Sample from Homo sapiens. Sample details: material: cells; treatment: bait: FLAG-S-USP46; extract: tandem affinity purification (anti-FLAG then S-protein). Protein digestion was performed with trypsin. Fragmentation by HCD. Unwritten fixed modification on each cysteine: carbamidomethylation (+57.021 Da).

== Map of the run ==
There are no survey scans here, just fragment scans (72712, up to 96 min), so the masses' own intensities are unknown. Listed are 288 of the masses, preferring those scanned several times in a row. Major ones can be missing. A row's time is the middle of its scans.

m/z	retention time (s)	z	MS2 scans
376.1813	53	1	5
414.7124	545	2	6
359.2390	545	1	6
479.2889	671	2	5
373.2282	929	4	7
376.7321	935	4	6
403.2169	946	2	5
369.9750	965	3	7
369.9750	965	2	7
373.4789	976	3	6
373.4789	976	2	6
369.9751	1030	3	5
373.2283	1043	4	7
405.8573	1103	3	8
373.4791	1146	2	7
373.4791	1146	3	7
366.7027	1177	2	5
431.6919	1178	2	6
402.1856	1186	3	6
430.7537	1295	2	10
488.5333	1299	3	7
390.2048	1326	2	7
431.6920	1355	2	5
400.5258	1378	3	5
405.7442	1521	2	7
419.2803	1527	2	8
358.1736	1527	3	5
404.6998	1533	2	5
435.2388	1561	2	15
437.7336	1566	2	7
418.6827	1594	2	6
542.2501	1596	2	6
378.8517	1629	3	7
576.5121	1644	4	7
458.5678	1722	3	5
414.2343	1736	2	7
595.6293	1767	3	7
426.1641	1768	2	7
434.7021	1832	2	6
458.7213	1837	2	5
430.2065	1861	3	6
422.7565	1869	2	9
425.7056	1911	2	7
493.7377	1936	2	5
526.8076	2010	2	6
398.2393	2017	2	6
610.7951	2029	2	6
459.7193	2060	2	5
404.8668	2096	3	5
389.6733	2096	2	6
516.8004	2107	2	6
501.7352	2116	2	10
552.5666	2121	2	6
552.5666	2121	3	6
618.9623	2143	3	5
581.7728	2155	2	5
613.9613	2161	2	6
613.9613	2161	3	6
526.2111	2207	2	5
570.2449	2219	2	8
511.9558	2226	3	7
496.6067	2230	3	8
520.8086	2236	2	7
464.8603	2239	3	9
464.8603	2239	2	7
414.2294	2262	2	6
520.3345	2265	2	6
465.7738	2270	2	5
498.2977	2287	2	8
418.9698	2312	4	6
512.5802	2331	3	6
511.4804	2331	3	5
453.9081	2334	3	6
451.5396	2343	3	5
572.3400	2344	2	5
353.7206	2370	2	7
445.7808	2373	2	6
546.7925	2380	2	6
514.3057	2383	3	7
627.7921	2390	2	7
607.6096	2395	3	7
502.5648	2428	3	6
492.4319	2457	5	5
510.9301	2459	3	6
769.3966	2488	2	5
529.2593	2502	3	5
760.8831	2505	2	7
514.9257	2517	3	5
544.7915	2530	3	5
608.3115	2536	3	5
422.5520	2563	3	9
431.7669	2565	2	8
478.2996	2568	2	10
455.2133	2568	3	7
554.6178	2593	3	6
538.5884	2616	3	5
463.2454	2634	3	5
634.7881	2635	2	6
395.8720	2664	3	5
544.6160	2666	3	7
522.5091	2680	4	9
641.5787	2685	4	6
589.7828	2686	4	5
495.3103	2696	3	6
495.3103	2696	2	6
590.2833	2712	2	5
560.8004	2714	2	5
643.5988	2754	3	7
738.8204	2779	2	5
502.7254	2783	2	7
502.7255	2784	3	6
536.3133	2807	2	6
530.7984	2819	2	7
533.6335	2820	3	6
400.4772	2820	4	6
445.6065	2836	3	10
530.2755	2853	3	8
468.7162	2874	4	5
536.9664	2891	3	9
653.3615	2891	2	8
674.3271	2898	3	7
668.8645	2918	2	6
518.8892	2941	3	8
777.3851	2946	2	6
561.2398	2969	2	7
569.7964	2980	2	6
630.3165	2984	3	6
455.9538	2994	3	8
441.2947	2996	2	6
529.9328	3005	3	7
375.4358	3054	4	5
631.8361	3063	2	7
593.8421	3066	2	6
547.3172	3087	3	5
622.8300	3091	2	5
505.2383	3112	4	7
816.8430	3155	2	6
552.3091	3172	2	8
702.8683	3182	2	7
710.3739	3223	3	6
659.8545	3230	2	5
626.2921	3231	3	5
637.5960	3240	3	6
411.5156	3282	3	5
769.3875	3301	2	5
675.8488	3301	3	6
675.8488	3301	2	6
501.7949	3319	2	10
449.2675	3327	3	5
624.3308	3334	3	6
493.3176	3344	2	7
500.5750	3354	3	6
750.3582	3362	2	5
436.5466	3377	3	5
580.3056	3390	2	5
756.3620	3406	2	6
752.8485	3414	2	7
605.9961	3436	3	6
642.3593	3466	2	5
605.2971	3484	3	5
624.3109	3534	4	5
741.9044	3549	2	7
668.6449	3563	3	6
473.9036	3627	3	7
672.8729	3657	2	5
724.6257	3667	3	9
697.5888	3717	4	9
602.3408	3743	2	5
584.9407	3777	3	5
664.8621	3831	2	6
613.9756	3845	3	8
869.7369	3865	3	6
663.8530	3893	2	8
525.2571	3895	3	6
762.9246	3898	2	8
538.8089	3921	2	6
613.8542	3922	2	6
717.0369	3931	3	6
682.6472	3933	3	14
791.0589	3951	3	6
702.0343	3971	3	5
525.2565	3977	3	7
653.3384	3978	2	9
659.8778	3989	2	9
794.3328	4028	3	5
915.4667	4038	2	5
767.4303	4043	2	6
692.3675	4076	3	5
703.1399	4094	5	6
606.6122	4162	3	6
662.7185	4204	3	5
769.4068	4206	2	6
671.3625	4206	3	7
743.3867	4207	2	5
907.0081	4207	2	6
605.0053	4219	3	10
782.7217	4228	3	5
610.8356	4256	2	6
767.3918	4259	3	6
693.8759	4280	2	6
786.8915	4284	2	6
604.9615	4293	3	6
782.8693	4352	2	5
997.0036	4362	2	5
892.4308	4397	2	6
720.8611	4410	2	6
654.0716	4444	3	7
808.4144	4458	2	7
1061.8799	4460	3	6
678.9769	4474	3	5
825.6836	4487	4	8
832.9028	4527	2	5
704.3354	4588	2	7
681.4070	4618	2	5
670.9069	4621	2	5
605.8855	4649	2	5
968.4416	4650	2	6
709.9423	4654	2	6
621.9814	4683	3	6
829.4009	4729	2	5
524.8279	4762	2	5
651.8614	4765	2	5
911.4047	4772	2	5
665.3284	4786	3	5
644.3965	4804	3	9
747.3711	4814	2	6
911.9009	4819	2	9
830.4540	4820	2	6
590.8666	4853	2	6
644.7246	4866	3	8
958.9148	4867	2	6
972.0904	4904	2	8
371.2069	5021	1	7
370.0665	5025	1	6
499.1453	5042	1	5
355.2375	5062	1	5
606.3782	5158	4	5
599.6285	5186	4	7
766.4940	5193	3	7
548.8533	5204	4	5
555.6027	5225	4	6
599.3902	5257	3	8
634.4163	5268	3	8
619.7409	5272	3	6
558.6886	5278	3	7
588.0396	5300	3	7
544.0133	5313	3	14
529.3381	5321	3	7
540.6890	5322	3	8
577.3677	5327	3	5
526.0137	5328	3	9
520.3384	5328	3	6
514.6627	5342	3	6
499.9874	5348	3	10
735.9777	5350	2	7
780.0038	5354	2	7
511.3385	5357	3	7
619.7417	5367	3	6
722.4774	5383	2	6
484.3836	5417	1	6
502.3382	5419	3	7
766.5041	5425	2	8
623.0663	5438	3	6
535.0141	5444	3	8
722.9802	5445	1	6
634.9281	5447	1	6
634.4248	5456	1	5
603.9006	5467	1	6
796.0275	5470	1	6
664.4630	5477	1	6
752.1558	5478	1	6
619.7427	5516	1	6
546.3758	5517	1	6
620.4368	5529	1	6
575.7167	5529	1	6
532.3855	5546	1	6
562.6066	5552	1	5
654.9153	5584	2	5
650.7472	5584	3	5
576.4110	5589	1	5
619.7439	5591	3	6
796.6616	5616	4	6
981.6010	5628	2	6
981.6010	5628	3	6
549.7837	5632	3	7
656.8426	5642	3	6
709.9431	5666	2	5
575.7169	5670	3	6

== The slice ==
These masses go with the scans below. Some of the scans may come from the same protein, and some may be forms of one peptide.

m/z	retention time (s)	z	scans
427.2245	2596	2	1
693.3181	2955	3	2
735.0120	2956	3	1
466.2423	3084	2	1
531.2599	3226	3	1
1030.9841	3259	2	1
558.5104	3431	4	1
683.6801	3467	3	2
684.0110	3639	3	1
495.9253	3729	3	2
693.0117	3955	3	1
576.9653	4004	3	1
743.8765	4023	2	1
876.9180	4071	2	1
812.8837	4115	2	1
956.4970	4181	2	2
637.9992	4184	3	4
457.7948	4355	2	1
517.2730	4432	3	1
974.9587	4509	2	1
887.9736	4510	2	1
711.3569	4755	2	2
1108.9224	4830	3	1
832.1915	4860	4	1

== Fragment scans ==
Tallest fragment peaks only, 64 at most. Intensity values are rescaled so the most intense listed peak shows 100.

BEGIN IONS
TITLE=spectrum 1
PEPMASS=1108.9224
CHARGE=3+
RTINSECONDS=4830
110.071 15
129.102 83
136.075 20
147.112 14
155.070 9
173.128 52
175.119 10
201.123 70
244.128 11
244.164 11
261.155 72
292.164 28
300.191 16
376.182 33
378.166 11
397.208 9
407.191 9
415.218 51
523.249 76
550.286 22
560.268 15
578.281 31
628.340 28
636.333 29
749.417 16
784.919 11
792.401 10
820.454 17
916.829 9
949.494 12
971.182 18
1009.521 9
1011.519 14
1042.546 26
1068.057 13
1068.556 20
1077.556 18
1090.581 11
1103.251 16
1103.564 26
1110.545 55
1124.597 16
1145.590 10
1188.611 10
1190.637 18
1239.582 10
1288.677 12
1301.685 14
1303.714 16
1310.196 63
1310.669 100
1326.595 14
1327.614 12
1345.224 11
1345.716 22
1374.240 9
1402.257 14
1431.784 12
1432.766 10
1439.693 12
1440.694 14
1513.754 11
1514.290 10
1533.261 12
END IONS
Call: SIVDYKPNLDLLEQQHQLIQEALIFDNK - very strong, 99%
From: Alpha-actinin-4 (ACTN4, O43707)
Peak assignments: 147.112 [y1] | 261.155 [y2] | 376.182 [y3] | 523.249 [y4] | 636.333 [y5] | 749.417 [y6] | 820.454 [y7] | 949.494 [y8] | 1077.556 [y9] | 1190.637 [y10] | 1303.714 [y11] | 1431.784 [y12] | 784.919 [y13 2+] | 1090.581 [y18 2+] | 1310.196 [y22 2+] | 1374.240 [y23 2+] | 201.123 [b2] | 300.191 [b3] | 415.218 [b4] | 578.281 [b5] | 1145.590 [b10] | 1011.519 [b17 2+] | 1068.057 [b18 2+] | 1124.597 [b19 2+] | 1288.677 [b22 2+] | 129.102 [y1-H2O] | 244.128 [y2-NH3] | 1301.685 [y22-NH3 2+] | 397.208 [b4-H2O] | 560.268 [b5-H2O] | 173.128 [a2] | 550.286 [a5] | 1103.251 [precursor-NH3 3+] | 292.164 [internal YK] | 378.166 [internal VDY] | 407.191 [internal DYK] | 110.071 [immonium H] | 136.075 [immonium Y] | 1068.556 [b18 2+ isotope]

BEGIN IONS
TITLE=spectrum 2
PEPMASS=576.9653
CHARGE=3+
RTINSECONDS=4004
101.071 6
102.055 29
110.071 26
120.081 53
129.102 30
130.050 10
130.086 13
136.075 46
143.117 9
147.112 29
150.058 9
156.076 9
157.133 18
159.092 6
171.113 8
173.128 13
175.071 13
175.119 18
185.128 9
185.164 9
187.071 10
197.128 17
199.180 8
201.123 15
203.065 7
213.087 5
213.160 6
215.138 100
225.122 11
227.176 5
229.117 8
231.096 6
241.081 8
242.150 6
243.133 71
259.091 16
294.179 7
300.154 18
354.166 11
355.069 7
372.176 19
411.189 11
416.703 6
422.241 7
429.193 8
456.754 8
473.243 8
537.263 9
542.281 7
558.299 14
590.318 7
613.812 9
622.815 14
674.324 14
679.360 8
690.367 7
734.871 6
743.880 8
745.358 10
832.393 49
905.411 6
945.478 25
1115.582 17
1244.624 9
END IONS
Call: IEEIEGLISAHDQFK - very strong, 99%
From: Alpha-actinin-4 (ACTN4, O43707)
Peak assignments: 147.112 [y1] | 294.179 [y2] | 422.241 [y3] | 537.263 [y4] | 674.324 [y5] | 745.358 [y6] | 832.393 [y7] | 416.703 [y7 2+] | 945.478 [y8] | 473.243 [y8 2+] | 1115.582 [y10] | 558.299 [y10 2+] | 1244.624 [y11] | 622.815 [y11 2+] | 679.360 [y12 2+] | 743.880 [y13 2+] | 243.133 [b2] | 372.176 [b3] | 129.102 [y1-H2O] | 130.086 [y1-NH3] | 613.812 [y11-H2O 2+] | 734.871 [y13-H2O 2+] | 225.122 [b2-H2O] | 354.166 [b3-H2O] | 215.138 [a2] | 143.117 [internal GL-CO] | 171.113 [internal GL] | 173.128 [internal IS-CO] | 187.071 [internal EG] | 199.180 [internal LI-CO] | 201.123 [internal IS] | 227.176 [internal LI] | 231.096 [internal EE-CO] | 241.081 [internal EE-H2O] | 259.091 [internal EE] | 300.154 [internal IEG] | 101.071 [immonium Q] | 102.055 [immonium E] | 110.071 [immonium H] | 120.081 [immonium F]

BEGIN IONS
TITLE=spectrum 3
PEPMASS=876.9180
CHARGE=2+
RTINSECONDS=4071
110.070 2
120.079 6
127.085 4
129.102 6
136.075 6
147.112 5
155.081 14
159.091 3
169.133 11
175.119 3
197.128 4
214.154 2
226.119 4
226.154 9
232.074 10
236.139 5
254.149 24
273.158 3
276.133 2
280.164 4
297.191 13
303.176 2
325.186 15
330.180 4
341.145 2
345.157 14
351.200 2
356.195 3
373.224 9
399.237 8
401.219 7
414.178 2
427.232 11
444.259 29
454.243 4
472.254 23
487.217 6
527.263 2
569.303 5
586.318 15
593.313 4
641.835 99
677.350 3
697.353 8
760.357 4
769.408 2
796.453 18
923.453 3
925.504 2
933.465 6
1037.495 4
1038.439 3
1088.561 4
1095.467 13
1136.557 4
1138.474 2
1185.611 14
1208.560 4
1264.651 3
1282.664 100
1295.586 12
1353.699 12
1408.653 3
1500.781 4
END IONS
Call: ACLISLGYDVENDRQ - strong, 90%
From: Alpha-actinin-4 (ACTN4, O43707)
Peak assignments: 303.176 [y2] | 760.357 [y6] | 1038.439 [y8] | 1095.467 [y9] | 1208.560 [y10] | 1295.586 [y11] | 1408.653 [y12] | 232.074 [b2] | 345.157 [b3] | 527.263 [b5-H2O] | 136.075 [immonium Y]

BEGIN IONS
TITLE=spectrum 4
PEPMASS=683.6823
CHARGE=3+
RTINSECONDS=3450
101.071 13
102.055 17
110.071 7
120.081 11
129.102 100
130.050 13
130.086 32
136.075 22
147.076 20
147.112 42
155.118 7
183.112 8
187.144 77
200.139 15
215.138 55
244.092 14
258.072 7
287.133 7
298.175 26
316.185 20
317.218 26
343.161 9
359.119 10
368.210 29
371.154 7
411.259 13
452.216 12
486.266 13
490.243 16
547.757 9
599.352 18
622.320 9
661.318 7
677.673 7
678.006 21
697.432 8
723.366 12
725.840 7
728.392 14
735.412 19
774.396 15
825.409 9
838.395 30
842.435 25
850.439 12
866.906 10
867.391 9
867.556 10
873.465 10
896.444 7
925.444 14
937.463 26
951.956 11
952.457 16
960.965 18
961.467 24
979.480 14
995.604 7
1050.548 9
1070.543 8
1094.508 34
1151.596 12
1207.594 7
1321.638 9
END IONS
Call: KAGTQIENIDEDFRDGLK - very strong, 99%
From: Alpha-actinin-4 (ACTN4, O43707)
Peak assignments: 147.112 [y1] | 317.218 [y3] | 735.412 [y6] | 368.210 [y6 2+] | 850.439 [y7] | 979.480 [y8] | 490.243 [y8 2+] | 1094.508 [y9] | 547.757 [y9 2+] | 1207.594 [y10] | 1321.638 [y11] | 661.318 [y11 2+] | 725.840 [y12 2+] | 925.444 [y16 2+] | 960.965 [y17 2+] | 200.139 [b2] | 486.266 [b5] | 599.352 [b6] | 728.392 [b7] | 842.435 [b8] | 1070.543 [b10] | 866.906 [b15 2+] | 951.956 [b17 2+] | 129.102 [y1-H2O] | 130.086 [y1-NH3] | 961.467 [y8-H2O] | 952.457 [y17-NH3 2+] | 183.112 [b2-NH3] | 120.081 [b3-H2O 2+] | 825.409 [b8-NH3] | 677.673 [precursor-H2O 3+] | 678.006 [precursor-NH3 3+] | 244.092 [internal EN] | 287.133 [internal GTQ] | 343.161 [internal NID] | 101.071 [immonium Q] | 102.055 [immonium E]

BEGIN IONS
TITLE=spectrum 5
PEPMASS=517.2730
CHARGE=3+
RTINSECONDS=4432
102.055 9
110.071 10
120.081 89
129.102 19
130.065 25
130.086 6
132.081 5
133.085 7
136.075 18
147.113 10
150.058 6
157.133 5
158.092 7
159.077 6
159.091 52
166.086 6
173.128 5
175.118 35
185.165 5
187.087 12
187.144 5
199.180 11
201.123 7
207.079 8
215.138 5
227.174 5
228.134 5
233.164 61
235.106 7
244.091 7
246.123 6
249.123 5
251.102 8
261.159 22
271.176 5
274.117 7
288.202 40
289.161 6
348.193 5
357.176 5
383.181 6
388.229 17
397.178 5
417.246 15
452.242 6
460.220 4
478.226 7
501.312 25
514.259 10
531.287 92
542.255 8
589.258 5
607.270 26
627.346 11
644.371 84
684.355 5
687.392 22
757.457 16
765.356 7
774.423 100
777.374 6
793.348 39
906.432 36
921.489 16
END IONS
Call: KGYEEWLLNEIR - very strong, 99%
From: Alpha-actinin-4 (ACTN4, O43707) (or a close relative)
Peak assignments: 175.118 [y1] | 288.202 [y2] | 417.246 [y3] | 531.287 [y4] | 644.371 [y5] | 757.457 [y6] | 478.226 [b4] | 607.270 [b5] | 793.348 [b6] | 397.178 [b6 2+] | 906.432 [b7] | 158.092 [y1-NH3] | 271.176 [y2-NH3] | 514.259 [y4-NH3] | 627.346 [y5-NH3] | 460.220 [b4-H2O] | 589.258 [b5-H2O] | 765.356 [a6] | 199.180 [internal LL-CO] | 227.174 [internal LL] | 228.134 [internal LN] | 244.091 [internal NE] | 357.176 [internal LNE] | 102.055 [immonium E] | 136.075 [immonium Y] | 159.091 [immonium W]

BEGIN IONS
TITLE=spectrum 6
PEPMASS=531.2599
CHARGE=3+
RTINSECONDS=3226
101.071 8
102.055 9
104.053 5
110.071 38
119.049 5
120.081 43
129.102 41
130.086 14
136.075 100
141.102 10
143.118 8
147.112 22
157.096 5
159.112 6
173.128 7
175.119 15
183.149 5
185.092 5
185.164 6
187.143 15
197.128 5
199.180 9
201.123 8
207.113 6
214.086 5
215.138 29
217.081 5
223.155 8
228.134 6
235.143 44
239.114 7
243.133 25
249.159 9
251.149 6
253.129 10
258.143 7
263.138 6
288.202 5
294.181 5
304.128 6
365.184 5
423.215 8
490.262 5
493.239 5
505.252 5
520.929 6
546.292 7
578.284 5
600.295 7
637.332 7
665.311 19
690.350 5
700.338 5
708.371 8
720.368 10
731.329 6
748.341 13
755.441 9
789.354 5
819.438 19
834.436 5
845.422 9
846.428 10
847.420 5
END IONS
Call: YVSSFYHAFSGAQK - very strong, 99%
From: Alpha-actinin-4 (ACTN4, O43707) (or a close relative)
Peak assignments: 147.112 [y1] | 490.262 [y5] | 637.332 [y6] | 708.371 [y7] | 845.422 [y8] | 423.215 [y8 2+] | 578.284 [y10 2+] | 665.311 [y12 2+] | 263.138 [b2] | 129.102 [y1-H2O] | 130.086 [y1-NH3] | 258.143 [y2-NH3] | 690.350 [y7-H2O] | 235.143 [a2] | 101.071 [immonium Q] | 110.071 [immonium H] | 120.081 [immonium F] | 136.075 [immonium Y] | 846.428 [y8 isotope]

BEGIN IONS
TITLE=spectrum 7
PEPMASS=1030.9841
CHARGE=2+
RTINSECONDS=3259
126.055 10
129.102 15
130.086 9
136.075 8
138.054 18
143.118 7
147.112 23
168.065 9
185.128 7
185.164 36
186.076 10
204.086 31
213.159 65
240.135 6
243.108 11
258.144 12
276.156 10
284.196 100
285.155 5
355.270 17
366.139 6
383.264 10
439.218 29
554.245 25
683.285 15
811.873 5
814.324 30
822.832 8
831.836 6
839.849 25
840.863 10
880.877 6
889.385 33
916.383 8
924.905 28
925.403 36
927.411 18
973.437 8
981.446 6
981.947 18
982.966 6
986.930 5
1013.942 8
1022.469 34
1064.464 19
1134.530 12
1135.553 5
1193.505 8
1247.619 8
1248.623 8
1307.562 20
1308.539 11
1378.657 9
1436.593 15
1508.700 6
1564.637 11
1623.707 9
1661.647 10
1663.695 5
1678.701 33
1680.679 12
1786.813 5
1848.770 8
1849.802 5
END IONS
Call: VLAVNQENEHLMEDYEK - very strong, 99%
From: Alpha-actinin-4 (ACTN4, O43707)
Peak assignments: 147.112 [y1] | 276.156 [y2] | 439.218 [y3] | 554.245 [y4] | 683.285 [y5] | 814.324 [y6] | 927.411 [y7] | 1064.464 [y8] | 1193.505 [y9] | 1307.562 [y10] | 1436.593 [y11] | 1564.637 [y12] | 1678.701 [y13] | 839.849 [y13 2+] | 889.385 [y14 2+] | 924.905 [y15 2+] | 981.446 [y16 2+] | 213.159 [b2] | 284.196 [b3] | 383.264 [b4] | 1247.619 [b11] | 1378.657 [b12] | 811.873 [b14 2+] | 129.102 [y1-H2O] | 130.086 [y1-NH3] | 258.144 [y2-H2O] | 1661.647 [y13-NH3] | 880.877 [y14-NH3 2+] | 916.383 [y15-NH3 2+] | 185.164 [a2] | 355.270 [a4] | 1022.469 [precursor-NH3 2+] | 185.128 [internal LA] | 243.108 [internal NQ] | 285.155 [internal AVN] | 136.075 [immonium Y] | 925.403 [y15 2+ isotope] | 1248.623 [b11 isotope]

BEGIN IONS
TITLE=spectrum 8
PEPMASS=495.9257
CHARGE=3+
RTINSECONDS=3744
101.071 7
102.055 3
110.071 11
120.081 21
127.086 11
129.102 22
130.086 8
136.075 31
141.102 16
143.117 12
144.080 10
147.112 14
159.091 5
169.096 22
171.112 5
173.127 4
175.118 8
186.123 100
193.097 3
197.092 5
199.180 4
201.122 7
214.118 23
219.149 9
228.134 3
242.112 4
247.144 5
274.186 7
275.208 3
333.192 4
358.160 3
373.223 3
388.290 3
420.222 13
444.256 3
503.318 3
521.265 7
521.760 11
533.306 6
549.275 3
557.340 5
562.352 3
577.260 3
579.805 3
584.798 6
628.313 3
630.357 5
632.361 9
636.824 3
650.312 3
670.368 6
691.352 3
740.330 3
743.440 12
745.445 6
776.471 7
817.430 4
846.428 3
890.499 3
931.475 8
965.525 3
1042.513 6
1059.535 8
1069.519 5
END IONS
Call: NVNVQNFHISWK - very strong, 99%
From: Alpha-actinin-4 (ACTN4, O43707)
Peak assignments: 147.112 [y1] | 333.192 [y2] | 420.222 [y3] | 533.306 [y4] | 670.368 [y5] | 817.430 [y6] | 931.475 [y7] | 1059.535 [y8] | 579.805 [y9 2+] | 636.824 [y10 2+] | 214.118 [b2] | 129.102 [y1-H2O] | 130.086 [y1-NH3] | 1042.513 [y8-NH3] | 521.265 [y8-H2O 2+] | 521.760 [y8-NH3 2+] | 628.313 [y10-NH3 2+] | 197.092 [b2-NH3] | 186.123 [a2] | 173.127 [internal IS-CO] | 201.122 [internal IS] | 228.134 [internal VQ] | 101.071 [immonium Q] | 110.071 [immonium H] | 120.081 [immonium F] | 159.091 [immonium W]

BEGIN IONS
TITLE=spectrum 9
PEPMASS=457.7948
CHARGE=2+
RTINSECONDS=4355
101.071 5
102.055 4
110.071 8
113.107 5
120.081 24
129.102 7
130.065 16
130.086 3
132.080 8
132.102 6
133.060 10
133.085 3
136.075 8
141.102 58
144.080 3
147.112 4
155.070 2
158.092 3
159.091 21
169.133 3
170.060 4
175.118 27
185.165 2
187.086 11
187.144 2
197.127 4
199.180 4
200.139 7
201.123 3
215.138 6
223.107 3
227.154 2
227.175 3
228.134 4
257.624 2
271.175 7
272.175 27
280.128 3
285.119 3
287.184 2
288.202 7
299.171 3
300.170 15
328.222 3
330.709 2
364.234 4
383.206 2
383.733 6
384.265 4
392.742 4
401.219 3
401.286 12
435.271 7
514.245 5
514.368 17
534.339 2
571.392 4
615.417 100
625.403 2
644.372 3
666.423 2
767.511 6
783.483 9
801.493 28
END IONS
Call: IWTIILR - very strong, 99%
From: Alpha-actinin-4 (ACTN4, O43707) (or a close relative)
Peak assignments: 175.118 [y1] | 288.202 [y2] | 401.286 [y3] | 514.368 [y4] | 615.417 [y5] | 801.493 [y6] | 300.170 [b2] | 401.219 [b3] | 158.092 [y1-NH3] | 271.175 [y2-NH3] | 783.483 [y6-H2O] | 392.742 [y6-NH3 2+] | 383.206 [b3-H2O] | 272.175 [a2] | 187.144 [internal TI-CO] | 197.127 [internal TI-H2O] | 199.180 [internal II-CO] | 215.138 [internal TI] | 227.175 [internal II] | 328.222 [internal TII] | 159.091 [immonium W]

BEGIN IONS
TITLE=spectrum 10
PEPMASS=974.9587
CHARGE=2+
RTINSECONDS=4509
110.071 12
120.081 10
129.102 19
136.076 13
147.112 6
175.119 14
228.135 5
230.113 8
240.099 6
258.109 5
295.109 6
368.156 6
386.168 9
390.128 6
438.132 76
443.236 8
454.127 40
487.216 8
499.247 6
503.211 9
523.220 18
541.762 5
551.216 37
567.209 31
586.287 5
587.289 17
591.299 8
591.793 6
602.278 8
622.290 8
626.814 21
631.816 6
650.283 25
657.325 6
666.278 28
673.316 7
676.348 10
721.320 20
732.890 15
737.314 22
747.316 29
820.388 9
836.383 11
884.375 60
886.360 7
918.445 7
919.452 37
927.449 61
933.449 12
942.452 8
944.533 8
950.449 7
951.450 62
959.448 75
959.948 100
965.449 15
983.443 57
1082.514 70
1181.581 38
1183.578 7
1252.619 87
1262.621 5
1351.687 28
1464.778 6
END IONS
Call: NSPSLFPCAPLCERGSR via the M+1 peak - very weak, 25%; [Formyl]-AGTQIENIDEDFRDGLK - very weak, 15%
Peak assignments (best match): 175.119 [y1] | 386.168 [b4] | 499.247 [b5] | 587.289 [y5-NH3] | 747.316 [y6-NH3] | 368.156 [b4-H2O] | 886.360 [b8-NH3] | 965.449 [precursor-H2O 2+] | 120.081 [immonium F]

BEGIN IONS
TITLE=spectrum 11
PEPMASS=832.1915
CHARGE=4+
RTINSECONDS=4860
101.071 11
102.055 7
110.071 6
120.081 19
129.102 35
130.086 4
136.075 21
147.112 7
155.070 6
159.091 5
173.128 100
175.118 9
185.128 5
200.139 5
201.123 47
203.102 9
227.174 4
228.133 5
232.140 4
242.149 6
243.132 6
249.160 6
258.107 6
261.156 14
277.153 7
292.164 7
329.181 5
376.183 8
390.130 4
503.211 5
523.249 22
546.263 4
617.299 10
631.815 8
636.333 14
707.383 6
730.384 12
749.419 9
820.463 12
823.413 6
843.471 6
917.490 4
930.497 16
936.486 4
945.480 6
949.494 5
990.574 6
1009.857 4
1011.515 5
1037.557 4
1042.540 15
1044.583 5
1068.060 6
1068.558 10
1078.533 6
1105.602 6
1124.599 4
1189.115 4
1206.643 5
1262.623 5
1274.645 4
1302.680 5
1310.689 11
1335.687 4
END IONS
Relative to scan 1, this peptide measures about 0.99 Da heavier. Recurring here: that scan's y1, y2, y3, y4, y5, y6, y7 and y8. Shifted by that mass, divided by the ion's charge: that scan's y9 to 1078.533, y22 2+ to 1310.689.
Call: SIVDYKPNLDLLEQQHQLIQ[Deamidated]EALIFDNK - strong, 85%; SIVDYKPNLDLLEQQHQLIQEALIFDNK via the M+1 peak - very weak, 10%
From: Alpha-actinin-4 (ACTN4, O43707)
Peak assignments (best match): 147.112 [y1] | 261.156 [y2] | 376.183 [y3] | 523.249 [y4] | 636.333 [y5] | 749.419 [y6] | 820.463 [y7] | 949.494 [y8] | 1078.533 [y9] | 1310.689 [y22 2+] | 1042.540 [y26 3+] | 201.123 [b2] | 1011.515 [b17 2+] | 1068.060 [b18 2+] | 1124.599 [b19 2+] | 1189.115 [b20 2+] | 129.102 [y1-H2O] | 130.086 [y1-NH3] | 173.128 [a2] | 185.128 [internal AL] | 200.139 [internal NL-CO] | 227.174 [internal LL] | 228.133 [internal NL] | 242.149 [internal QL] | 243.132 [internal LE] | 258.107 [internal EQ] | 292.164 [internal YK] | 101.071 [immonium Q] | 102.055 [immonium E] | 110.071 [immonium H] | 120.081 [immonium F] | 136.075 [immonium Y] | 1068.558 [b18 2+ isotope]

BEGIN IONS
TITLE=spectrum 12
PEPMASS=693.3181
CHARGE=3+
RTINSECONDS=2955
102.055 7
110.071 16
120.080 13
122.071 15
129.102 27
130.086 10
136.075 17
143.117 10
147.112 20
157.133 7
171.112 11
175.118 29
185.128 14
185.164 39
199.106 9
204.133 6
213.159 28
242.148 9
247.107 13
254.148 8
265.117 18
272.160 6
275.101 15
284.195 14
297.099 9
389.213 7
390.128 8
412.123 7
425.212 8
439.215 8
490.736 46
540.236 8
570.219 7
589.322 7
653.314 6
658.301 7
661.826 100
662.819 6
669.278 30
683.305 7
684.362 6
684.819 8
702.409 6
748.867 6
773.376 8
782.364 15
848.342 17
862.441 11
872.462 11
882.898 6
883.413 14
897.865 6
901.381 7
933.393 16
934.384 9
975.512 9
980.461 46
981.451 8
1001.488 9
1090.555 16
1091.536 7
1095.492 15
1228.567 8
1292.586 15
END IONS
Call: VLAVN[Deamidated]QENEHLM[Oxidation]EDYEK - very weak, 30%; VLAVNQ[Deamidated]ENEHLM[Oxidation]EDYEK - very weak, 30%; VLAVNQEN[Deamidated]EHLM[Oxidation]EDYEK - very weak, 20%
From: Alpha-actinin-4 (ACTN4, O43707), if the peptide is right
Peak assignments (best match): 147.112 [y1] | 439.215 [y3] | 848.342 [y13 2+] | 897.865 [y14 2+] | 933.393 [y15 2+] | 213.159 [b2] | 284.195 [b3] | 129.102 [y1-H2O] | 130.086 [y1-NH3] | 980.461 [b9-H2O] | 981.451 [b9-NH3] | 185.164 [a2] | 102.055 [immonium E] | 110.071 [immonium H] | 136.075 [immonium Y]

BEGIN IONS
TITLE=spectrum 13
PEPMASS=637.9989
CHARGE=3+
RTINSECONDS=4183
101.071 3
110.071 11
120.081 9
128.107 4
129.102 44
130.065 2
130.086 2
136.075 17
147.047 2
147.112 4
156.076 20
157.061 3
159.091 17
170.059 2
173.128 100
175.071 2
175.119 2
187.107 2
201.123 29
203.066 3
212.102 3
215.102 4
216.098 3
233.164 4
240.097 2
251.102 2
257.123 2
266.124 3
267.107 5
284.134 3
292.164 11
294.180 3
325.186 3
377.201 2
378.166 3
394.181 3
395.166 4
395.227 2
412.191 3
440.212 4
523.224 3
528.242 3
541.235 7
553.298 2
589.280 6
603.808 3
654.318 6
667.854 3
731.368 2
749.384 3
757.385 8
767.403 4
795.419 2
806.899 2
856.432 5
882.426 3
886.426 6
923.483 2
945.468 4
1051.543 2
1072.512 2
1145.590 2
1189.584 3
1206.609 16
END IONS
Against scan 1, this peptide measures about 1412.77 Da lighter. The peaks in common include scan 1's b2 and b10. Shifted by that mass, divided by the ion's charge: that scan's y22 2+ to 603.808 (y10 2+ here), y23 2+ to 667.854 (y11 2+ here).
Call: SIVDYKPNLDLLEQQH - very strong, 99%
From: Alpha-actinin-4 (ACTN4, O43707)
Peak assignments: 156.076 [y1] | 284.134 [y2] | 412.191 [y3] | 541.235 [y4] | 654.318 [y5] | 767.403 [y6] | 882.426 [y7] | 1206.609 [y10] | 603.808 [y10 2+] | 667.854 [y11 2+] | 749.384 [y12 2+] | 806.899 [y13 2+] | 856.432 [y14 2+] | 201.123 [b2] | 1145.590 [b10] | 266.124 [y2-H2O] | 267.107 [y2-NH3] | 394.181 [y3-H2O] | 395.166 [y3-NH3] | 523.224 [y4-H2O] | 1189.584 [y10-NH3] | 173.128 [a2] | 187.107 [internal VD-CO] | 212.102 [internal PN] | 215.102 [internal VD] | 257.123 [internal QQ] | 292.164 [internal YK] | 325.186 [internal PNL] | 378.166 [internal VDY] | 440.212 [internal PNLD] | 553.298 [internal PNLDL] | 101.071 [immonium Q] | 110.071 [immonium H] | 136.075 [immonium Y]

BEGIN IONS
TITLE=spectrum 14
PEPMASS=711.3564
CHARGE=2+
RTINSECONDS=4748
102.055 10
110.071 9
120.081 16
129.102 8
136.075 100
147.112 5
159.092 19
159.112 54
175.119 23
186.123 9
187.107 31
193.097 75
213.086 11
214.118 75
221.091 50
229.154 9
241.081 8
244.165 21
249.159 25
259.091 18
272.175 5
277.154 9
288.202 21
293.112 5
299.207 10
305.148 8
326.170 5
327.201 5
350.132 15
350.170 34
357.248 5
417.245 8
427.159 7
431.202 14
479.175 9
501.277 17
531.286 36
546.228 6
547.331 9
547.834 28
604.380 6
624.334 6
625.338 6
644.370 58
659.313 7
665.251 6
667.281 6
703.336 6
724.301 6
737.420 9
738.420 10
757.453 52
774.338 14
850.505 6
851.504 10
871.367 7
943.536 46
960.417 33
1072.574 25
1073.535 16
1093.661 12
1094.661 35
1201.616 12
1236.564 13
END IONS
Compared with scan 5, this peptide measures about 128.10 Da lighter. Recurring here: scan 5's y1, y2, y3, y4, y5 and y6. Shifted by that mass: that scan's b4 to 350.132 (b3 here), b5 to 479.175 (b4 here), b6 to 665.251 (b5 here).
Call: GYEEWLLNEIR - very strong, 99%
From: Alpha-actinin-4 (ACTN4, O43707) (or a close relative)
Peak assignments: 175.119 [y1] | 288.202 [y2] | 417.245 [y3] | 531.286 [y4] | 644.370 [y5] | 757.453 [y6] | 943.536 [y7] | 1072.574 [y8] | 1201.616 [y9] | 221.091 [b2] | 350.132 [b3] | 479.175 [b4] | 665.251 [b5] | 193.097 [a2] | 241.081 [internal EE-H2O] | 259.091 [internal EE] | 293.112 [internal YE] | 102.055 [immonium E] | 136.075 [immonium Y] | 159.092 [immonium W]

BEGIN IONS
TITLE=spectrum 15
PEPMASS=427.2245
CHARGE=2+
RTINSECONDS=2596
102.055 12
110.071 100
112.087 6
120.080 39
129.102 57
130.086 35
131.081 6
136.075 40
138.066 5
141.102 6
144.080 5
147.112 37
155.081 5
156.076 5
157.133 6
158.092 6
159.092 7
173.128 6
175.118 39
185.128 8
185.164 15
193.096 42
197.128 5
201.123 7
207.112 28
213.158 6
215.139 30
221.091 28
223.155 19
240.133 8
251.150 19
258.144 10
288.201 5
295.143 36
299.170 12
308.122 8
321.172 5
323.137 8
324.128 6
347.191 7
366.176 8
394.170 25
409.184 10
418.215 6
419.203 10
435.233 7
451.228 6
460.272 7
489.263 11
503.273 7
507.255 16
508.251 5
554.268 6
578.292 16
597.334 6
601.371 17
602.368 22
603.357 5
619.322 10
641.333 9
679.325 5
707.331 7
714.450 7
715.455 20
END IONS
Call: [Formyl]-LDHLAEK - moderate, 80%
From: Alpha-actinin-4 (ACTN4, O43707) (or a close relative), if the peptide is right
Peak assignments: 147.112 [y1] | 347.191 [y3] | 460.272 [y4] | 597.334 [y5] | 299.170 [y5 2+] | 394.170 [b3] | 507.255 [b4] | 578.292 [b5] | 707.331 [b6] | 129.102 [y1-H2O] | 130.086 [y1-NH3] | 258.144 [y2-H2O] | 366.176 [a3] | 418.215 [precursor-H2O 2+] | 451.228 [internal HLAE] | 102.055 [immonium E] | 110.071 [immonium H]

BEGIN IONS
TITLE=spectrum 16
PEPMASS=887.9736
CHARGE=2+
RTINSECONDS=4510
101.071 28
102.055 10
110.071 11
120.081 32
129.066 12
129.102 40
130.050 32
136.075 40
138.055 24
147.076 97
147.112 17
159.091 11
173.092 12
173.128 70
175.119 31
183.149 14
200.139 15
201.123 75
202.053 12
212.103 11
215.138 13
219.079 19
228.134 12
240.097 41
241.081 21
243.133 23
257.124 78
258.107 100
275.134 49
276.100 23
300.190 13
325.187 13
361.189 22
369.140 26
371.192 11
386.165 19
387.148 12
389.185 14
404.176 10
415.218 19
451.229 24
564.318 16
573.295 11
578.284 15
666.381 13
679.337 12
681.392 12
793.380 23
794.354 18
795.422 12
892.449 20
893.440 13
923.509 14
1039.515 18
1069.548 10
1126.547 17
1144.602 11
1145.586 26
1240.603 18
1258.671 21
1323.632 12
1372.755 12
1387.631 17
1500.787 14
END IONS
Compared with scan 13, this peptide measures about 137.04 Da lighter. The peaks in common include scan 13's b2 and b10. Shifted by that mass: that scan's y10 to 1069.548 (y9 here).
Call: SIVDYKPNLDLLEQQ - strong, 90%
From: Alpha-actinin-4 (ACTN4, O43707)
Peak assignments: 147.076 [y1] | 275.134 [y2] | 404.176 [y3] | 1069.548 [y9] | 201.123 [b2] | 300.190 [b3] | 415.218 [b4] | 578.284 [b5] | 1145.586 [b10] | 573.295 [b10 2+] | 1258.671 [b11] | 1500.787 [b13] | 129.066 [y1-H2O] | 130.050 [y1-NH3] | 257.124 [y2-H2O] | 258.107 [y2-NH3] | 386.165 [y3-H2O] | 387.148 [y3-NH3] | 173.128 [a2] | 200.139 [internal NL-CO] | 212.103 [internal PN] | 215.138 [internal LE-CO] | 228.134 [internal NL] | 243.133 [internal LE] | 325.187 [internal PNL] | 371.192 [internal LEQ] | 666.381 [internal PNLDLL] | 101.071 [immonium Q] | 102.055 [immonium E] | 136.075 [immonium Y]

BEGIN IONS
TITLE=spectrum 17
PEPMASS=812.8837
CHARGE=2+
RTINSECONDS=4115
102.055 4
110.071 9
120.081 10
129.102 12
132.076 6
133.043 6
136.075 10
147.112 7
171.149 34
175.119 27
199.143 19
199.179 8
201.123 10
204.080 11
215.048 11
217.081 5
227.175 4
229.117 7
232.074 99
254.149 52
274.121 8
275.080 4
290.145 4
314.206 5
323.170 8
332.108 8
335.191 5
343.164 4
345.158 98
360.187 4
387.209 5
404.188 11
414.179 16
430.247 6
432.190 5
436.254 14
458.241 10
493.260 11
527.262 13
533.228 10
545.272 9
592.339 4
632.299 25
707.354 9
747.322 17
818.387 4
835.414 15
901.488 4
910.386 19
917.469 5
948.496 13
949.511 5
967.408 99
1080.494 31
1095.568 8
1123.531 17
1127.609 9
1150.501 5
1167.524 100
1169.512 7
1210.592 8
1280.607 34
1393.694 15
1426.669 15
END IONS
Compared with scan 3, the neutral mass is about 128.07 Da lighter. The peaks in common include that scan's b2 and b3. Moved by the same mass: that scan's y6 to 632.299 (y5 here), y8 to 910.386 (y7 here), y9 to 967.408 (y8 here), y10 to 1080.494 (y9 here), y11 to 1167.524 (y10 here).
Call: ACLISLGYDVENDR - very strong, 99%
From: Alpha-actinin-4 (ACTN4, O43707)
Peak assignments: 175.119 [y1] | 290.145 [y2] | 404.188 [y3] | 533.228 [y4] | 632.299 [y5] | 747.322 [y6] | 910.386 [y7] | 967.408 [y8] | 1080.494 [y9] | 1167.524 [y10] | 1280.607 [y11] | 1393.694 [y12] | 232.074 [b2] | 345.158 [b3] | 458.241 [b4] | 545.272 [b5] | 1150.501 [y10-NH3] | 527.262 [b5-H2O] | 204.080 [a2] | 430.247 [a4] | 199.179 [internal LI-CO] | 201.123 [internal IS] | 227.175 [internal LI] | 229.117 [internal VE] | 274.121 [internal CL] | 314.206 [internal LIS] | 102.055 [immonium E] | 133.043 [immonium C(cam)] | 136.075 [immonium Y]
Another precursor seems to contribute: VVSEDFLQDVSASTK/2 at m/z 812.91, with 147.112 [y1] | 199.143 [b2] | 335.191 [y3] | 493.260 [y5] | 707.354 [y7] | 835.414 [y8] | 948.496 [y9] | 1095.568 [y10] | 1210.592 [y11] | 1426.669 [y13]

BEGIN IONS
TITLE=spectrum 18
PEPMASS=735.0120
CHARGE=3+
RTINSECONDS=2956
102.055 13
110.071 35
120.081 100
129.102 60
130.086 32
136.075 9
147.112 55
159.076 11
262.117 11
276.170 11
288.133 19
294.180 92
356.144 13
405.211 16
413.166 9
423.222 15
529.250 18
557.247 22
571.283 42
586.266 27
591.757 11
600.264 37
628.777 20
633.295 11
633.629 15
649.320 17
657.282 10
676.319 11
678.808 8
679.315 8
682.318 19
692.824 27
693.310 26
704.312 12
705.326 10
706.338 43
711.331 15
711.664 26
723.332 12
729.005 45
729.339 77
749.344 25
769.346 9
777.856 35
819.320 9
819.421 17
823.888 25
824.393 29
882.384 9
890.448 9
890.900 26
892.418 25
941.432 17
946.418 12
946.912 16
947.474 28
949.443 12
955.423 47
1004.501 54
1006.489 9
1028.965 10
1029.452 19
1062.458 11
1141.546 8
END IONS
Call: ASFNHFDKDHGGALGPEEFK - very strong, 99%
From: Alpha-actinin-4 (ACTN4, O43707)
Peak assignments: 147.112 [y1] | 294.180 [y2] | 423.222 [y3] | 649.320 [y5] | 706.338 [y6] | 819.421 [y7] | 947.474 [y9] | 1004.501 [y10] | 571.283 [y11 2+] | 823.888 [y15 2+] | 892.418 [y16 2+] | 949.443 [y17 2+] | 633.295 [y17 3+] | 682.318 [y18 3+] | 711.331 [y19 3+] | 159.076 [b2] | 557.247 [b5] | 704.312 [b6] | 1062.458 [b9] | 600.264 [b10 2+] | 628.777 [b11 2+] | 657.282 [b12 2+] | 749.344 [b14 2+] | 777.856 [b15 2+] | 890.900 [b17 2+] | 955.423 [b18 2+] | 1028.965 [b19 2+] | 129.102 [y1-H2O] | 130.086 [y1-NH3] | 276.170 [y2-H2O] | 405.211 [y3-H2O] | 288.133 [b3-H2O] | 769.346 [b15-NH3 2+] | 882.384 [b17-NH3 2+] | 946.418 [b18-H2O 2+] | 946.912 [b18-NH3 2+] | 529.250 [a5] | 676.319 [a6] | 729.005 [precursor-H2O 3+] | 729.339 [precursor-NH3 3+] | 262.117 [internal FN] | 356.144 [internal PEE] | 413.166 [internal GPEE] | 102.055 [immonium E] | 110.071 [immonium H] | 120.081 [immonium F] | 633.629 [y17 3+ isotope] | 711.664 [y19 3+ isotope] | 824.393 [y15 2+ isotope]

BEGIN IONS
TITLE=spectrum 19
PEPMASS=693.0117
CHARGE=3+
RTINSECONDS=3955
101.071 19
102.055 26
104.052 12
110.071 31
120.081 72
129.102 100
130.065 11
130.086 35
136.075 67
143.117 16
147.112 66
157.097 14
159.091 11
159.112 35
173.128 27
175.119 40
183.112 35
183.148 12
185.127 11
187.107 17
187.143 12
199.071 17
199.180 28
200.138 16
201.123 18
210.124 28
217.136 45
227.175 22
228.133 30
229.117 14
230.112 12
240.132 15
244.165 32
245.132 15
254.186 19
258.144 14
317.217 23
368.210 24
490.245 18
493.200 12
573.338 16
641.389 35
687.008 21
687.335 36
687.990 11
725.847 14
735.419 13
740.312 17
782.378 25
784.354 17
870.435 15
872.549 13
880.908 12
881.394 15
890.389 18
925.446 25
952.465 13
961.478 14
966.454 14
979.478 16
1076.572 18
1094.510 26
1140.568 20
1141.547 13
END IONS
Against scan 4, this peptide measures about 27.99 Da heavier. Shared peaks include scan 4's y3, y6, y6 2+, y8, y8 2+, y9, y12 2+ and y16 2+. Moved by the same mass, divided by the ion's charge: scan 4's b2 to 228.133, b8 to 870.435, b15 2+ to 880.908.
Call: [Formyl]-KAGTQIENIDEDFRDGLK - moderate, 80%
From: Alpha-actinin-4 (ACTN4, O43707), if the peptide is right
Peak assignments: 147.112 [y1] | 317.217 [y3] | 159.112 [y3 2+] | 735.419 [y6] | 368.210 [y6 2+] | 979.478 [y8] | 490.245 [y8 2+] | 1094.510 [y9] | 725.847 [y12 2+] | 782.378 [y13 2+] | 925.446 [y16 2+] | 157.097 [b1] | 228.133 [b2] | 870.435 [b8] | 880.908 [b15 2+] | 130.086 [y1-NH3] | 961.478 [y8-H2O] | 210.124 [b2-H2O] | 129.102 [a1] | 200.138 [a2] | 687.008 [precursor-H2O 3+] | 687.335 [precursor-NH3 3+] | 201.123 [internal ID-CO] | 229.117 [internal ID] | 230.112 [internal TQ] | 101.071 [immonium Q] | 102.055 [immonium E] | 120.081 [immonium F]

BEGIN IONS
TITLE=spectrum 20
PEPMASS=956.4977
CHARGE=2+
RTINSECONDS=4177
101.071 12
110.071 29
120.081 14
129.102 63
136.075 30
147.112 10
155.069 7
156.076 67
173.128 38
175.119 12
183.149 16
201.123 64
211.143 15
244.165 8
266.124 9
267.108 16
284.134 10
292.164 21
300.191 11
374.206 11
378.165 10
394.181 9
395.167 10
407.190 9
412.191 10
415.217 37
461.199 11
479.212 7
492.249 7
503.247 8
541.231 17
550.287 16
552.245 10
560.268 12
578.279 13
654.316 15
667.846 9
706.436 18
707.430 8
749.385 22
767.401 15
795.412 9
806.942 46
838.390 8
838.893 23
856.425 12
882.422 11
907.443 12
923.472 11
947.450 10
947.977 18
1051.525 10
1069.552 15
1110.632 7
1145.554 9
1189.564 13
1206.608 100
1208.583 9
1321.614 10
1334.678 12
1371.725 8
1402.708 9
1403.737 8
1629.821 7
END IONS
Same neutral mass as scan 13, in a different charge state and at about the same time. Recurring here: that scan's y4, y5, y6, y7, y10, y11 2+, y12 2+ and y14 2+.
Call: SIVDYKPNLDLLEQQH - very strong, 99%
From: Alpha-actinin-4 (ACTN4, O43707)
Peak assignments: 156.076 [y1] | 284.134 [y2] | 412.191 [y3] | 541.231 [y4] | 654.316 [y5] | 767.401 [y6] | 882.422 [y7] | 1206.608 [y10] | 667.846 [y11 2+] | 749.385 [y12 2+] | 856.425 [y14 2+] | 201.123 [b2] | 300.191 [b3] | 415.217 [b4] | 578.279 [b5] | 266.124 [y2-H2O] | 267.108 [y2-NH3] | 394.181 [y3-H2O] | 395.167 [y3-NH3] | 560.268 [b5-H2O] | 173.128 [a2] | 550.287 [a5] | 947.977 [precursor-NH3 2+] | 292.164 [internal YK] | 378.165 [internal VDY] | 407.190 [internal DYK] | 101.071 [immonium Q] | 110.071 [immonium H] | 136.075 [immonium Y]

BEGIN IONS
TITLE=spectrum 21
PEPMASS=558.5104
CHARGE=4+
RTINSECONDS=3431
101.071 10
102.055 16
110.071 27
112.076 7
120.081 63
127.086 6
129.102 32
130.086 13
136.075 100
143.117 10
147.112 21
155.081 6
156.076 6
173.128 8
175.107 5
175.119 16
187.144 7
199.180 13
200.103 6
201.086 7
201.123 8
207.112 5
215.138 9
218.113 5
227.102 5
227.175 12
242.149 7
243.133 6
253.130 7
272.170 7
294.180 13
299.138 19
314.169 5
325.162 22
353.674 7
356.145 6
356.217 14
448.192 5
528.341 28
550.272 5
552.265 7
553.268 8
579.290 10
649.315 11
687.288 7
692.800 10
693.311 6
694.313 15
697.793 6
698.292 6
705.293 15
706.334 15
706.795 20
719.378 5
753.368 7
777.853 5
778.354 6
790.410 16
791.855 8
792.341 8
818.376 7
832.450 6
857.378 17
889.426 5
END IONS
Call: [Formyl]-ASFNHFDKDHGGALGPEEFK - very weak, 30%
From: Alpha-actinin-4 (ACTN4, O43707), if the peptide is right
Peak assignments: 147.112 [y1] | 294.180 [y2] | 552.265 [y4] | 649.315 [y5] | 325.162 [y5 2+] | 706.334 [y6] | 353.674 [y6 2+] | 706.795 [b13 2+] | 791.855 [b15 2+] | 129.102 [y1-H2O] | 130.086 [y1-NH3] | 697.793 [b13-H2O 2+] | 698.292 [b13-NH3 2+] | 242.149 [internal GAL] | 356.145 [internal PEE] | 102.055 [immonium E] | 110.071 [immonium H] | 120.081 [immonium F]

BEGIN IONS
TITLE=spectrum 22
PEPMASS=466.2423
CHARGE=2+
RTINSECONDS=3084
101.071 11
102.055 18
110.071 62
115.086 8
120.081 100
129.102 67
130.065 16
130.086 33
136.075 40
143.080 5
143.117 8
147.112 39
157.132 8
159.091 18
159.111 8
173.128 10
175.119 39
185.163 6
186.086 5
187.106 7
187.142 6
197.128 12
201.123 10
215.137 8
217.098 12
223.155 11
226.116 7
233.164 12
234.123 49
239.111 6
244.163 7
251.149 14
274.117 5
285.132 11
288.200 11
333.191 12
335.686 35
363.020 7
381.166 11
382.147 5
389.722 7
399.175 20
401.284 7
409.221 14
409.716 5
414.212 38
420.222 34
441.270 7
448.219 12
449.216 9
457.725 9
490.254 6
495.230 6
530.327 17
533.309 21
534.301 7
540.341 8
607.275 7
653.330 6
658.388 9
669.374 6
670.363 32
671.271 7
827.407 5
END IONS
Against scan 8, the neutral mass is about 554.29 Da lighter. Recurring here: scan 8's y1, y2, y3, y4 and y5.
Call: NFHISWK - very strong, 99%
From: Alpha-actinin-4 (ACTN4, O43707) (or a close relative)
Peak assignments: 147.112 [y1] | 333.191 [y2] | 420.222 [y3] | 533.309 [y4] | 670.363 [y5] | 335.686 [y5 2+] | 409.221 [y6 2+] | 399.175 [b3] | 129.102 [y1-H2O] | 130.086 [y1-NH3] | 381.166 [b3-H2O] | 382.147 [b3-NH3] | 495.230 [b4-NH3] | 234.123 [a2] | 457.725 [precursor-NH3 2+] | 173.128 [internal IS-CO] | 201.123 [internal IS] | 223.155 [internal HI-CO] | 251.149 [internal HI] | 274.117 [internal SW] | 285.132 [internal FH] | 110.071 [immonium H] | 120.081 [immonium F] | 159.091 [immonium W]

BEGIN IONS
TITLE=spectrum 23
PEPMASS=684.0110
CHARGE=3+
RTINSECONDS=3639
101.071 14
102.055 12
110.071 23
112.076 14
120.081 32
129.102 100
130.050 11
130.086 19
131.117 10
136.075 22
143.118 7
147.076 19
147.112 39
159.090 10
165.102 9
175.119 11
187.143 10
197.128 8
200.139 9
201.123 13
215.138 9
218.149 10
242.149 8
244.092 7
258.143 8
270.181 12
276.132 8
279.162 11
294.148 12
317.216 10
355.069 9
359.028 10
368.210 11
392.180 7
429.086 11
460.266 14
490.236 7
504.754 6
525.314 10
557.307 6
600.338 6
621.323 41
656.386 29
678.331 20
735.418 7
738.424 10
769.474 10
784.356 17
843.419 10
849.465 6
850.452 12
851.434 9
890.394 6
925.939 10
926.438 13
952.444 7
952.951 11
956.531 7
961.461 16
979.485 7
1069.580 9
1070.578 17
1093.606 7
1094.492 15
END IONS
Relative to scan 4, this peptide measures about 0.99 Da heavier. Shared peaks include scan 4's y1, y3, y6, y6 2+, y7, y8, y8 2+ and y9. Moved by the same mass, divided by the ion's charge: scan 4's b6 to 600.338, b8 to 843.419, b17 2+ to 952.444, y16 2+ to 925.939, y17 2+ to 961.461.
Call: KAGTQ[Deamidated]IENIDEDFRDGLK - moderate, 80%; KAGTQIEN[Deamidated]IDEDFRDGLK - very weak, 10%
From: Alpha-actinin-4 (ACTN4, O43707)
Peak assignments (best match): 147.112 [y1] | 317.216 [y3] | 735.418 [y6] | 368.210 [y6 2+] | 850.452 [y7] | 979.485 [y8] | 490.236 [y8 2+] | 1094.492 [y9] | 925.939 [y16 2+] | 961.461 [y17 2+] | 200.139 [b2] | 600.338 [b6] | 843.419 [b8] | 952.444 [b17 2+] | 129.102 [y1-H2O] | 130.086 [y1-NH3] | 952.951 [y17-NH3 2+] | 120.081 [b3-H2O 2+] | 678.331 [precursor-NH3 3+] | 102.055 [immonium E] | 926.438 [y16 2+ isotope]

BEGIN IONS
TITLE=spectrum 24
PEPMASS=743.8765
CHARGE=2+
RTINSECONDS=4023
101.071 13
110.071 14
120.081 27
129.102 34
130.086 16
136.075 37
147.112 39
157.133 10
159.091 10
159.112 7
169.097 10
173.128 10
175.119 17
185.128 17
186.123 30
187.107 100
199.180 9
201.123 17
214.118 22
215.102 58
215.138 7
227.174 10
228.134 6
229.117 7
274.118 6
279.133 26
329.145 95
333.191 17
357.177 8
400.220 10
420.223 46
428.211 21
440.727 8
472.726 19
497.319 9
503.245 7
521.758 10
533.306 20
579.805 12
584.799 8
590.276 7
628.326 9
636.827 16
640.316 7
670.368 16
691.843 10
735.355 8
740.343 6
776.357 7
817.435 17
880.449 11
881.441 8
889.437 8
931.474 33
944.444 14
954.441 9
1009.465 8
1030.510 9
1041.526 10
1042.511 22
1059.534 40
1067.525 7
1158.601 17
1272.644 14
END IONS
Against scan 8, the neutral mass is about 0.98 Da heavier. The peaks in common include that scan's y3, y4, y5, y6, y7, y8, y9 2+ and y10 2+. Shifted by that mass: scan 8's b2 to 215.102.
Call: N[Deamidated]VNVQNFHISWK - very strong, 98%
From: Alpha-actinin-4 (ACTN4, O43707)
Peak assignments: 147.112 [y1] | 333.191 [y2] | 420.223 [y3] | 533.306 [y4] | 670.368 [y5] | 817.435 [y6] | 931.474 [y7] | 1059.534 [y8] | 1158.601 [y9] | 579.805 [y9 2+] | 1272.644 [y10] | 636.827 [y10 2+] | 215.102 [b2] | 329.145 [b3] | 428.211 [b4] | 954.441 [b8] | 1067.525 [b9] | 129.102 [y1-H2O] | 130.086 [y1-NH3] | 1041.526 [y8-H2O] | 1042.511 [y8-NH3] | 521.758 [y8-NH3 2+] | 187.107 [a2] | 400.220 [a4] | 735.355 [precursor-NH3 2+] | 173.128 [internal IS-CO] | 186.123 [internal VN-CO] | 201.123 [internal IS] | 214.118 [internal VN] | 228.134 [internal VQ] | 274.118 [internal SW] | 101.071 [immonium Q] | 110.071 [immonium H] | 120.081 [immonium F] | 159.091 [immonium W]

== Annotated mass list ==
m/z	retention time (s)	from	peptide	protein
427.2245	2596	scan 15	[Formyl]-LDHLAEK (uncertain)	ACTN4 (or a close relative), if the peptide is right
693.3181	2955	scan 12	VLAVN[Deamidated]QENEHLM[Oxidation]EDYEK (only a guess)	ACTN4, if the peptide is right
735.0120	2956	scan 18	ASFNHFDKDHGGALGPEEFK	ACTN4
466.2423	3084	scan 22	NFHISWK	ACTN4 (or a close relative)
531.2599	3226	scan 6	YVSSFYHAFSGAQK	ACTN4 (or a close relative)
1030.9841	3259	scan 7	VLAVNQENEHLMEDYEK	ACTN4
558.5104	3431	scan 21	[Formyl]-ASFNHFDKDHGGALGPEEFK (only a guess)	ACTN4, if the peptide is right
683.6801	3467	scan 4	KAGTQIENIDEDFRDGLK	ACTN4
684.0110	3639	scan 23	KAGTQ[Deamidated]IENIDEDFRDGLK (site uncertain)	ACTN4
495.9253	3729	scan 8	NVNVQNFHISWK	ACTN4
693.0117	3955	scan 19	[Formyl]-KAGTQIENIDEDFRDGLK (uncertain)	ACTN4, if the peptide is right
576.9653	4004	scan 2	IEEIEGLISAHDQFK	ACTN4
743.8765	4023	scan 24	N[Deamidated]VNVQNFHISWK	ACTN4
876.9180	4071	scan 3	ACLISLGYDVENDRQ	ACTN4
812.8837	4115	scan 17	ACLISLGYDVENDR	ACTN4
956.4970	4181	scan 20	SIVDYKPNLDLLEQQH	ACTN4
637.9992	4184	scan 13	SIVDYKPNLDLLEQQH	ACTN4
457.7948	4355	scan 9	IWTIILR	ACTN4 (or a close relative)
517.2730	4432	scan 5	KGYEEWLLNEIR	ACTN4 (or a close relative)
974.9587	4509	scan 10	NSPSLFPCAPLCERGSR via the M+1 peak (only a guess)	-
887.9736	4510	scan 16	SIVDYKPNLDLLEQQ	ACTN4
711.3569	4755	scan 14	GYEEWLLNEIR	ACTN4 (or a close relative)
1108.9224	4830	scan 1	SIVDYKPNLDLLEQQHQLIQEALIFDNK	ACTN4
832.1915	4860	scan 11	SIVDYKPNLDLLEQQHQLIQ[Deamidated]EALIFDNK	ACTN4

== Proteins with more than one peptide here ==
- Scans 1, 2, 3, 4, 5, 6, 7, 8, 9, 11, 13, 14, 16, 17, 18, 20, 22, 23 and 24: 15 peptides of Alpha-actinin-4 (ACTN4, O43707). These scans cover residues 66-83, 146-152, 182-193, 260-273, 284-300, 395-406, 560-574, 696-723 and 772-806 of its 911 residues. 5 of the peptides could also come from a close relative. Scans 12, 15, 19 and 21 may belong here too.